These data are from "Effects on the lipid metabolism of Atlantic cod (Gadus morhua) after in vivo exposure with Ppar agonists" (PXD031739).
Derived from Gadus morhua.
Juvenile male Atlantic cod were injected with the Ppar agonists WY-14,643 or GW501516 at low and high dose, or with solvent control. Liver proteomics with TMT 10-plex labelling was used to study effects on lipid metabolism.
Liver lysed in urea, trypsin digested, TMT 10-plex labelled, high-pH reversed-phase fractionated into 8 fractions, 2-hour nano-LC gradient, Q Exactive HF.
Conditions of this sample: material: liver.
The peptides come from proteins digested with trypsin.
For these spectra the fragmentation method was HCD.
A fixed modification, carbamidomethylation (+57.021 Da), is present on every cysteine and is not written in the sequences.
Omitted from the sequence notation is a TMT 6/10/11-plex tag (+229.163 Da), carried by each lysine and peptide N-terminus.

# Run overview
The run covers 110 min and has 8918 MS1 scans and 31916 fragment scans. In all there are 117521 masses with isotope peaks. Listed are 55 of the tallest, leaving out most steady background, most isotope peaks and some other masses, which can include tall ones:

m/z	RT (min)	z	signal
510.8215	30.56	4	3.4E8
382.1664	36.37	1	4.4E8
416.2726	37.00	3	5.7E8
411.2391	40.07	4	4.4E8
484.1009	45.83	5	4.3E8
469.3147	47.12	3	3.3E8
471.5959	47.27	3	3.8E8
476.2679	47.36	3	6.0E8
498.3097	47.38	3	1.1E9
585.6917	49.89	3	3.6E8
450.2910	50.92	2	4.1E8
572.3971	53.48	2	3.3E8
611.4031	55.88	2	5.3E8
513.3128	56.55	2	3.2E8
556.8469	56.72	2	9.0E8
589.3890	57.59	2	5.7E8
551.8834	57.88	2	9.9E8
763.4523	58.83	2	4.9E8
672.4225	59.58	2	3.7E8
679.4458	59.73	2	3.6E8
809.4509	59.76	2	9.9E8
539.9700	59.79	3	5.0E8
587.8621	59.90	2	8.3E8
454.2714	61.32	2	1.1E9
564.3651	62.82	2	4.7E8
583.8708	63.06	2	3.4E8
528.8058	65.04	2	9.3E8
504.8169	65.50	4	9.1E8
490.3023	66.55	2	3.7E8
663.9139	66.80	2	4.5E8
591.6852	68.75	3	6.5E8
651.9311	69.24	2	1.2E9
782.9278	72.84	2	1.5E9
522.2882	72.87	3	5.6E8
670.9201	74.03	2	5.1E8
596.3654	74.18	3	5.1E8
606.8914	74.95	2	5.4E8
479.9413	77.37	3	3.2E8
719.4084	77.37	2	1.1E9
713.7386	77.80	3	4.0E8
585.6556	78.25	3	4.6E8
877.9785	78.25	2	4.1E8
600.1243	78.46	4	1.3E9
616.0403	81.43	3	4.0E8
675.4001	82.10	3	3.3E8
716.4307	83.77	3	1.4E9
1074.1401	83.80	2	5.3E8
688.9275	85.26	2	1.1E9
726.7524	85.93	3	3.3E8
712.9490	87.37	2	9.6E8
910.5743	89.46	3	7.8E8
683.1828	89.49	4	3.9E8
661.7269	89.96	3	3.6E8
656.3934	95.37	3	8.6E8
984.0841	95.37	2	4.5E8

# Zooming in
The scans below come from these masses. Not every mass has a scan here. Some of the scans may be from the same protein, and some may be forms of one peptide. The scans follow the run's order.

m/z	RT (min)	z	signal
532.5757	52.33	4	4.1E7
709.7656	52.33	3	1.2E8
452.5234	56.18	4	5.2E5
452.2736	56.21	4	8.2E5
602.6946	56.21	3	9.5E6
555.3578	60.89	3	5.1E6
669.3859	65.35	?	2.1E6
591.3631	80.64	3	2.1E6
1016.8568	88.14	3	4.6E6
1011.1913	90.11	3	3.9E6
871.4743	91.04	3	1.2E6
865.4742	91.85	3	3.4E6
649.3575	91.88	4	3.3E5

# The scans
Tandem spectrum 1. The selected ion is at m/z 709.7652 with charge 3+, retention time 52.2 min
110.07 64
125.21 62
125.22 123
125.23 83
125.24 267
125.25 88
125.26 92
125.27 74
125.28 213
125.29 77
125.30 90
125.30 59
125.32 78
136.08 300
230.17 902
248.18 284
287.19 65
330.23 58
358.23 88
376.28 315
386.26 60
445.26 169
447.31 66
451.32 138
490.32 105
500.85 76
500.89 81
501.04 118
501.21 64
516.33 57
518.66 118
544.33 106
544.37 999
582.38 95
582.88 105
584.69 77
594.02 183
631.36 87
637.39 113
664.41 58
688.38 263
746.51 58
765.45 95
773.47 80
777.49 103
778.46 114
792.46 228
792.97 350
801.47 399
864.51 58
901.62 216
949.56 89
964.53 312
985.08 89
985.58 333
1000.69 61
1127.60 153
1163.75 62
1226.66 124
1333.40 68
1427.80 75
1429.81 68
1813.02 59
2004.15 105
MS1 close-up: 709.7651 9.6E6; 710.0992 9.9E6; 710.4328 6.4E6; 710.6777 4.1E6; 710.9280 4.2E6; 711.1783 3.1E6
Possible identities:
#1 GASVSGLYYVKPAK [firm]
Protein: Fibrinogen gamma chain (fgg, A0A8C4YWD2)
Fragment annotation:
136.08 → immonium Y
230.17 → whole tag
287.19 → b1
330.23 → a2
358.23 → b2
376.28 → y1
445.26 → b3
447.31 → y2
451.32 → y4^2+
500.85 → y5^2+
516.33 → a4
544.33 → b4
544.37 → y3
582.38 → y6^2+
582.88 → y6^2+ isotope
631.36 → b5
688.38 → b6
773.47 → a7
792.46 → b11^2+
792.97 → b11^2+ isotope
801.47 → b7
901.62 → y4
964.53 → b8
1000.69 → y5
1127.60 → b9
1163.75 → y6
1226.66 → b10

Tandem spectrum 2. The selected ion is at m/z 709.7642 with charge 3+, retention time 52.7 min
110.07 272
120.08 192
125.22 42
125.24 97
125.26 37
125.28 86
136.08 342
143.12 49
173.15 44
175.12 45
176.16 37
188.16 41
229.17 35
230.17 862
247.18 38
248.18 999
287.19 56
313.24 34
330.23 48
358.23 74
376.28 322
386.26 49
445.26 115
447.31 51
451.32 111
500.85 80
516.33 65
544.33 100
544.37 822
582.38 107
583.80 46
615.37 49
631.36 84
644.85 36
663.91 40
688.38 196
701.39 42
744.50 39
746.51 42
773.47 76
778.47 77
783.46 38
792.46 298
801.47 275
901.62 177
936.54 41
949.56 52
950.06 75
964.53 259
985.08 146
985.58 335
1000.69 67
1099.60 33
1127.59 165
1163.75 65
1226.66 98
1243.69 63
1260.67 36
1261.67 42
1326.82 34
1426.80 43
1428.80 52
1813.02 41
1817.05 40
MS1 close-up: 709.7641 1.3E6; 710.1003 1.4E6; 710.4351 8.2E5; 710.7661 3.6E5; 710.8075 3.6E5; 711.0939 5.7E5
The same precursor as scan 1. Shared peaks include scan 1's y2, y3, y4, y4^2+, y5, y5^2+, y6 and y6^2+.
Possible identities:
#1 GASVSGLYYVKPAK [firm]
Protein: Fibrinogen gamma chain (fgg, A0A8C4YWD2)
Fragment annotation:
136.08 → immonium Y
230.17 → whole tag
287.19 → b1
330.23 → a2
358.23 → b2
376.28 → y1
445.26 → b3
447.31 → y2
451.32 → y4^2+
500.85 → y5^2+
516.33 → a4
544.33 → b4
544.37 → y3
582.38 → y6^2+
631.36 → b5
663.91 → y7^2+
688.38 → b6
773.47 → a7
783.46 → b7-H2O
792.46 → b11^2+
801.47 → b7
901.62 → y4
936.54 → a8
964.53 → b8
1000.69 → y5
1099.60 → a9
1127.59 → b9
1163.75 → y6
1226.66 → b10
1326.82 → y7

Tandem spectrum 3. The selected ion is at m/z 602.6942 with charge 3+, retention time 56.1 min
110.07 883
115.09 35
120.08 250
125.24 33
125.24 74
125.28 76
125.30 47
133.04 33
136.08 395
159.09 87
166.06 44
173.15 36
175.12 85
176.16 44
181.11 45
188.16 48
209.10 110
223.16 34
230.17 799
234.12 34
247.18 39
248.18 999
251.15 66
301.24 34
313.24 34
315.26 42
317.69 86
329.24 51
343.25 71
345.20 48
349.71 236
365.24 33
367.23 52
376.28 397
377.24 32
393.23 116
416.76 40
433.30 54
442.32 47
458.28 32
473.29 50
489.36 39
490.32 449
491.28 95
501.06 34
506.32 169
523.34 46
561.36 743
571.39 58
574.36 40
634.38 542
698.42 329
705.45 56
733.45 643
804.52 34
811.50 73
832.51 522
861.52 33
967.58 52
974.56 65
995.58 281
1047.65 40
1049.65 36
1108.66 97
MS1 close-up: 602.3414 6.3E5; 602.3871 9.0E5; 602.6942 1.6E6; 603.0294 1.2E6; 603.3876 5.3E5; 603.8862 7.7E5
Possible identities:
#1 YIQVVYLHANK [firm]
Protein: Decorin (DCN, A0A8C4ZF74)
Fragment annotation:
110.07 → immonium H
136.08 → immonium Y
181.11 → int HA-CO
209.10 → int HA
223.16 → int LH-CO
230.17 → whole tag
251.15 → int LH
349.71 → y4^2+
365.24 → a1
376.28 → y1
393.23 → b1
473.29 → y2-NH3
490.32 → y2
506.32 → b2
561.36 → y3
634.38 → b3
698.42 → y4
705.45 → a4
733.45 → b4
804.52 → a5
811.50 → y5
832.51 → b5
967.58 → a6
974.56 → y6
995.58 → b6
1108.66 → b7

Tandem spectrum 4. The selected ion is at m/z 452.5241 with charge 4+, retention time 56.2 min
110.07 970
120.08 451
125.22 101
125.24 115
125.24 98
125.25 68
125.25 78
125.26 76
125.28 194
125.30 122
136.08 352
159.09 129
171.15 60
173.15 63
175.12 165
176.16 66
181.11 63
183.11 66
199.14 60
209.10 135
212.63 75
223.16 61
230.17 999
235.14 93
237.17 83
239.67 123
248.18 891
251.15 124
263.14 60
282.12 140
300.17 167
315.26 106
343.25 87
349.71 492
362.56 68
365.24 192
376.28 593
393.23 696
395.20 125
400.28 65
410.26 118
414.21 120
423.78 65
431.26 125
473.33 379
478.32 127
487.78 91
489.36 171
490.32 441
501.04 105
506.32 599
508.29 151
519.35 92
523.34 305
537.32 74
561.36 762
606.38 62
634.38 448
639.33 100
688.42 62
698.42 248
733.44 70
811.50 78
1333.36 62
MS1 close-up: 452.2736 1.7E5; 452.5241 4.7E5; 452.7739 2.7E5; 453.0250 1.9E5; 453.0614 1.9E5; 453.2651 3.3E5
Possible identities:
#1 YIQVVYLHANK picked at isotope +1 [firm]
Protein: Decorin (DCN, A0A8C4ZF74)
Fragment annotation:
110.07 → immonium H
136.08 → immonium Y
171.15 → int VV-CO
181.11 → int HA-CO
199.14 → int VV
209.10 → int HA
223.16 → int LH-CO
230.17 → whole tag
235.14 → int VY-CO
251.15 → int LH
263.14 → int VY
349.71 → y4^2+
365.24 → a1
376.28 → y1
393.23 → b1
414.21 → int YLH
478.32 → a2
487.78 → y6^2+
490.32 → y2
506.32 → b2
537.32 → y7^2+
561.36 → y3
606.38 → a3
634.38 → b3
698.42 → y4
733.44 → b4
811.50 → y5

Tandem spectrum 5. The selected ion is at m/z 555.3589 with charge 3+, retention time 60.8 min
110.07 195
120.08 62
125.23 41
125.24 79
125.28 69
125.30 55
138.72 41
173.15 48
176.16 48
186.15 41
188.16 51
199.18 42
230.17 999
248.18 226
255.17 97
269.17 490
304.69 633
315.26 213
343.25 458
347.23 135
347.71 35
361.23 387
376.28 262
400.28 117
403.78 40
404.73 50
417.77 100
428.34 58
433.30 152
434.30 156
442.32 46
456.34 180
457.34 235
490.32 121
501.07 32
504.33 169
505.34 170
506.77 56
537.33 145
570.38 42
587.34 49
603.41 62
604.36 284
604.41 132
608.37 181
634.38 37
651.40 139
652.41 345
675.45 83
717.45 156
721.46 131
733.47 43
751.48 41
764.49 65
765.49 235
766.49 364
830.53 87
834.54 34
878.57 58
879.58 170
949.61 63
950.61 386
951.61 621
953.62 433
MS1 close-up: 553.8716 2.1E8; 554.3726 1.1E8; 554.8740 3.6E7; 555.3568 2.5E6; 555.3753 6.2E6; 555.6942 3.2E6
Possible identities:
#1 GLHALILLNNK [firm]
Protein: Decorin (DCN, A0A8C4ZF74)
Fragment annotation:
110.07 → immonium H
230.17 → whole tag
269.17 → b3^2+
304.69 → b4^2+
361.23 → b5^2+
376.28 → y1
400.28 → b2
417.77 → b6^2+
490.32 → y2
537.33 → b3
587.34 → y3-NH3
604.36 → y3
608.37 → b4
717.45 → y4
721.46 → b5
830.53 → y5
834.54 → b6

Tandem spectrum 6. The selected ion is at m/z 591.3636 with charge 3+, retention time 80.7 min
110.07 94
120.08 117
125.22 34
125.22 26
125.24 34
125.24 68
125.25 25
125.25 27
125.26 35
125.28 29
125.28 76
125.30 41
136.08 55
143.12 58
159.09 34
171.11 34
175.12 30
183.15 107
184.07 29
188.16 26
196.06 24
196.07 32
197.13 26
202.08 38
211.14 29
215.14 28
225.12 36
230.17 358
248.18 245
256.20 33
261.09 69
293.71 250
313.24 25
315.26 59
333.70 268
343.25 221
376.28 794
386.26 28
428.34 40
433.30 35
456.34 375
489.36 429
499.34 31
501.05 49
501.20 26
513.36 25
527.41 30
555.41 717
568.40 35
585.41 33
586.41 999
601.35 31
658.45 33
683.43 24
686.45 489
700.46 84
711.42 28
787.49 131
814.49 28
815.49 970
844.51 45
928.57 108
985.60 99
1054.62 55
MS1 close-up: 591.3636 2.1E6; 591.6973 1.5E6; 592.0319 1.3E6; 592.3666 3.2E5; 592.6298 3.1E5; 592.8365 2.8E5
Possible identities:
#1 LIVMELGSNPLK [firm]
Protein: Decorin (DCN, A0A8C4ZF74)
Fragment annotation:
143.12 → int LG-CO
171.11 → int LG
183.15 → int PL-CO
184.07 → int SN-H2O
202.08 → int SN
211.14 → int PL
230.17 → whole tag
261.09 → int ME
293.71 → y3^2+
315.26 → a1
343.25 → b1
376.28 → y1
428.34 → a2
456.34 → b2
489.36 → y2
527.41 → a3
555.41 → b3
568.40 → y3-H2O
586.41 → y3
658.45 → a4
683.43 → y4-NH3
686.45 → b4
700.46 → y4
787.49 → y5
815.49 → b5
844.51 → y6
928.57 → b6
985.60 → b7
1054.62 → b8-H2O

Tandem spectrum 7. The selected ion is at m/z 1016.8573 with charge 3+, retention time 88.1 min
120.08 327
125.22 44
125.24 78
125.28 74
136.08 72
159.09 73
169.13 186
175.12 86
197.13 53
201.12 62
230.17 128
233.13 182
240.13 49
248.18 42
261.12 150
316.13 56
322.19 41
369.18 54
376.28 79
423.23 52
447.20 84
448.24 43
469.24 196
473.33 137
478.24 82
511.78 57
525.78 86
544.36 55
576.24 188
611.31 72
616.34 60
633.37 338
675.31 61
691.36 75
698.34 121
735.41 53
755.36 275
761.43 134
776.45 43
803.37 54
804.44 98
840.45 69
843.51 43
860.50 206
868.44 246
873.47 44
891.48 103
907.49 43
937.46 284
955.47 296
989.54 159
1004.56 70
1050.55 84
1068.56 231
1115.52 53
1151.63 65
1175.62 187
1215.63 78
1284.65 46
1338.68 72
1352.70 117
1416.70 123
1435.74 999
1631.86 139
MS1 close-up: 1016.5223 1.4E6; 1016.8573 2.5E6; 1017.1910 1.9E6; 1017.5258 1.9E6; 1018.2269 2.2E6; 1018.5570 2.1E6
Possible identities:
#1 AM[Oxidation]YSGISLFSNPVPYWEVQPITFR picked at isotope +1 [firm]
Protein: Decorin (DCN, A0A8C4ZF74)
Fragment annotation:
120.08 → immonium F
136.08 → immonium Y
159.09 → immonium W
169.13 → int PV-CO
175.12 → y1
197.13 → int PV
201.12 → int IS
230.17 → whole tag
233.13 → int PY-CO
261.12 → int PY
316.13 → int WE
322.19 → y2
423.23 → y3
447.20 → int PYW
448.24 → b2
576.24 → int PYWE
611.31 → b3
616.34 → y5-NH3
633.37 → y5
675.31 → int PYWEV
691.36 → b5-CH4SO
698.34 → b4
755.36 → b5
761.43 → y6
803.37 → int PYWEVQ
804.44 → b6-CH4SO
840.45 → a6
860.50 → y7
868.44 → b6
891.48 → b7-CH4SO
937.46 → b7-H2O
955.47 → b7
989.54 → y8
1004.56 → b8-CH4SO
1050.55 → b8-H2O
1068.56 → b8
1151.63 → b9-CH4SO
1175.62 → y9
1215.63 → b9
1284.65 → b10-H2O
1338.68 → y10
1352.70 → b11-CH4SO
1416.70 → b11
1435.74 → y11
1631.86 → y13

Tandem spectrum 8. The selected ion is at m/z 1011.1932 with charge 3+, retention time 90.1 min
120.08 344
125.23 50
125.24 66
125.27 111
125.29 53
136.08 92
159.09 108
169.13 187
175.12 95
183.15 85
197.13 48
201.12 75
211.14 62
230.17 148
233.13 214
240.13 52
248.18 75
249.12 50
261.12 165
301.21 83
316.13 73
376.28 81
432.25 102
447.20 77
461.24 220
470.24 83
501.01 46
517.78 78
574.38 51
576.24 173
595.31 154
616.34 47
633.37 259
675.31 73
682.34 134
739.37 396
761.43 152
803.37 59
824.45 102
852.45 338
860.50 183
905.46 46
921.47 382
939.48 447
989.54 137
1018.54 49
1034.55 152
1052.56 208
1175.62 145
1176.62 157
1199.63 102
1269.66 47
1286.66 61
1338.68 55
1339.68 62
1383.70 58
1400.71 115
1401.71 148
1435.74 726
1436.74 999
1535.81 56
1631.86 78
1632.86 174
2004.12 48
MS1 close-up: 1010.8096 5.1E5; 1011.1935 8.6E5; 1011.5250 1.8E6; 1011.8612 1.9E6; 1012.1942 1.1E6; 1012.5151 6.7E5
Possible identities:
#1 AMYSGISLFSNPVPYWEVQPITFR [firm]
Protein: Decorin (DCN, A0A8C4ZF74)
Fragment annotation:
120.08 → immonium F
136.08 → immonium Y
159.09 → immonium W
169.13 → int PV-CO
175.12 → y1
183.15 → int PI-CO
197.13 → int PV
201.12 → int IS
211.14 → int PI
230.17 → whole tag
233.13 → int PY-CO
249.12 → int TF
261.12 → int PY
301.21 → b1
316.13 → int WE
432.25 → b2
447.20 → int PYW
576.24 → int PYWE
595.31 → b3
616.34 → y5-NH3
633.37 → y5
675.31 → int PYWEV
682.34 → b4
739.37 → b5
761.43 → y6
803.37 → int PYWEVQ
824.45 → a6
852.45 → b6
860.50 → y7
921.47 → b7-H2O
939.48 → b7
989.54 → y8
1034.55 → b8-H2O
1052.56 → b8
1175.62 → y9
1176.62 → y9 isotope
1199.63 → b9
1286.66 → b10
1338.68 → y10
1339.68 → y10 isotope
1400.71 → b11
1401.71 → b11 isotope
1435.74 → y11
1436.74 → y11 isotope
1631.86 → y13

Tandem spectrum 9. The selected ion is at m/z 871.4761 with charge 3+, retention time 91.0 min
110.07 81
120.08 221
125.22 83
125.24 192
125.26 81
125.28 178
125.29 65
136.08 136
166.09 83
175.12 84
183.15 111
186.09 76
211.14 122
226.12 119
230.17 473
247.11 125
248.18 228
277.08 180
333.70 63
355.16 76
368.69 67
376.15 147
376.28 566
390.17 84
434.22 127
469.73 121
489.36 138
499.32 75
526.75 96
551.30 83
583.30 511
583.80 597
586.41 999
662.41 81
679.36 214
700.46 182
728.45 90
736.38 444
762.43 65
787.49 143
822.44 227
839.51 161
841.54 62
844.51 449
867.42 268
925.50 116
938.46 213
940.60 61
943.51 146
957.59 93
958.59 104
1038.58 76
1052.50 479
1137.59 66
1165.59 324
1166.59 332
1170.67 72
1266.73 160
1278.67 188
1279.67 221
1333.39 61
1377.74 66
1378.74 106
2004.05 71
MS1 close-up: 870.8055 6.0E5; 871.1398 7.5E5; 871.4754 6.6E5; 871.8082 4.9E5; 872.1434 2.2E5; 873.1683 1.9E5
Possible identities:
#1 SSFQGMANLIVM[Oxidation]ELGSNPLK picked at isotope +2 [firm]
Protein: Decorin (DCN, A0A8C4ZF74)
Fragment annotation:
120.08 → immonium F
183.15 → int PL-CO
186.09 → int QG
211.14 → int PL
230.17 → whole tag
247.11 → int VM[Oxidation]
277.08 → int M[Oxidation]E
376.15 → int VM[Oxidation]E
376.28 → y1
390.17 → int M[Oxidation]EL
489.36 → y2
551.30 → b3
586.41 → y3
679.36 → b4
700.46 → y4
736.38 → b5
787.49 → y5
844.51 → y6
867.42 → b6
938.46 → b7
957.59 → y7
958.59 → y7 isotope
1052.50 → b8
1137.59 → a9
1165.59 → b9
1166.59 → b9 isotope
1278.67 → b10
1279.67 → b10 isotope
1377.74 → b11
1378.74 → b11 isotope

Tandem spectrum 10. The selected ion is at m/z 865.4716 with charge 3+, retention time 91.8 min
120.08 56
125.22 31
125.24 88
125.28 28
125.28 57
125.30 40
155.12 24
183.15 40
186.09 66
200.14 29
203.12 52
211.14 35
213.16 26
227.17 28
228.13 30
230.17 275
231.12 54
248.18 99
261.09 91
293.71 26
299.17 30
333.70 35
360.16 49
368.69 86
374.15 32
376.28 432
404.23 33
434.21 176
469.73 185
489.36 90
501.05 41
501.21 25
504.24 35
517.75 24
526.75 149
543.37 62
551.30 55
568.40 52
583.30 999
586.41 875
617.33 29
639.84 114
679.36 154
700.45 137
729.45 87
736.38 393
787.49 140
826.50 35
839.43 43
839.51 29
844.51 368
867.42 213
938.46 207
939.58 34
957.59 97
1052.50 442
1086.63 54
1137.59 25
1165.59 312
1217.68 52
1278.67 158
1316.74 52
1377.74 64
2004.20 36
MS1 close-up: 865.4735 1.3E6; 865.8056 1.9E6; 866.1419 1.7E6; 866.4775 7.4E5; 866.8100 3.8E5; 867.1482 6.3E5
Against scan 6, the neutral mass is about 822.32 Da heavier. The peaks in common include that scan's y1, y2, y3, y3^2+, y4, y5 and y6. Shifted by that mass: scan 6's b1 to 1165.59 (b9 here), b2 to 1278.67 (b10 here), b3 to 1377.74 (b11 here).
Possible identities:
#1 SSFQGMANLIVMELGSNPLK [firm]
Protein: Decorin (DCN, A0A8C4ZF74)
Fragment annotation:
120.08 → immonium F
183.15 → int PL-CO
186.09 → int QG
200.14 → int NL-CO
203.12 → int VM-CO
211.14 → int PL
213.16 → int IV
227.17 → int LI
228.13 → int NL
230.17 → whole tag
231.12 → int VM
261.09 → int ME
293.71 → y3^2+
299.17 → int ANL
360.16 → int VME
374.15 → int GMAN
376.28 → y1
404.23 → b2
489.36 → y2
551.30 → b3
568.40 → y3-H2O
586.41 → y3
679.36 → b4
700.45 → y4
736.38 → b5
787.49 → y5
826.50 → y6-H2O
839.43 → a6
844.51 → y6
867.42 → b6
938.46 → b7
939.58 → y7-H2O
957.59 → y7
1052.50 → b8
1086.63 → y8
1137.59 → a9
1165.59 → b9
1217.68 → y9
1278.67 → b10
1316.74 → y10
1377.74 → b11

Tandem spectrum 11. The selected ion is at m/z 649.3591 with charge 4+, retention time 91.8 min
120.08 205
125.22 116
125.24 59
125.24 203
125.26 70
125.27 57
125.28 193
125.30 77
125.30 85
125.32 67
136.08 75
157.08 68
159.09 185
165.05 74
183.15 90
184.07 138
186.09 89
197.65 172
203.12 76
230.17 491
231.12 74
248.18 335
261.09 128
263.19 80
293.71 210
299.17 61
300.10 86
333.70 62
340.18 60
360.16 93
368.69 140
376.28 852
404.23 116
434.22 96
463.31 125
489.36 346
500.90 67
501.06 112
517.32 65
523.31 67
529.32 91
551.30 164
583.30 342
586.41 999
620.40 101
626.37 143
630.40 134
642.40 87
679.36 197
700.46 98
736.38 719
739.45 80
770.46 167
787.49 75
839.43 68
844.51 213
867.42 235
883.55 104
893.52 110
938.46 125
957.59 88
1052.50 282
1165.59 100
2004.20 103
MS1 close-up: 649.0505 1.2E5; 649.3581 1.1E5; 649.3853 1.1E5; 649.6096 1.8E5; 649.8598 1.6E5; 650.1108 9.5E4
The same neutral mass as scan 10, at another charge and at about the same time. The peaks in common include scan 10's y1, y2, y3, y3^2+, y4, y5, y6 and y7.
Possible identities:
#1 SSFQGMANLIVMELGSNPLK [firm]
Protein: Decorin (DCN, A0A8C4ZF74)
Fragment annotation:
120.08 → immonium F
186.09 → int QG
203.12 → int VM-CO
230.17 → whole tag
231.12 → int VM
261.09 → int ME
293.71 → y3^2+
299.17 → int ANL
360.16 → int VME
376.28 → y1
404.23 → b2
489.36 → y2
523.31 → a3
551.30 → b3
586.41 → y3
679.36 → b4
700.46 → y4
736.38 → b5
770.46 → y5-NH3
787.49 → y5
839.43 → a6
844.51 → y6
867.42 → b6
938.46 → b7
957.59 → y7
1052.50 → b8
1165.59 → b9

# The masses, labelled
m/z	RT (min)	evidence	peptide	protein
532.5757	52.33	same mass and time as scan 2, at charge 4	GASVSGLYYVKPAK	fgg
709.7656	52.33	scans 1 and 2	GASVSGLYYVKPAK	fgg
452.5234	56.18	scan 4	YIQVVYLHANK picked at isotope +1	DCN
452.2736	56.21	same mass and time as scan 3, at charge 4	YIQVVYLHANK	DCN
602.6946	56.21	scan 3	YIQVVYLHANK	DCN
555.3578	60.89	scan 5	GLHALILLNNK	DCN
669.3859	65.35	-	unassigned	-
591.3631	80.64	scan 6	LIVMELGSNPLK	DCN
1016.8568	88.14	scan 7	AM[Oxidation]YSGISLFSNPVPYWEVQPITFR picked at isotope +1	DCN
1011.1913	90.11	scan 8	AMYSGISLFSNPVPYWEVQPITFR	DCN
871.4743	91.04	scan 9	SSFQGMANLIVM[Oxidation]ELGSNPLK picked at isotope +2	DCN
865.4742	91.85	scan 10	SSFQGMANLIVMELGSNPLK	DCN
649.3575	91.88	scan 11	SSFQGMANLIVMELGSNPLK	DCN

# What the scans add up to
- Scans 3, 4, 5, 6, 7, 8, 9, 10 and 11: 5 peptides of Decorin (DCN, A0A8C4ZF74). These scans cover residues 182-192, 244-263, 369-379 and 398-421 of its 437 residues.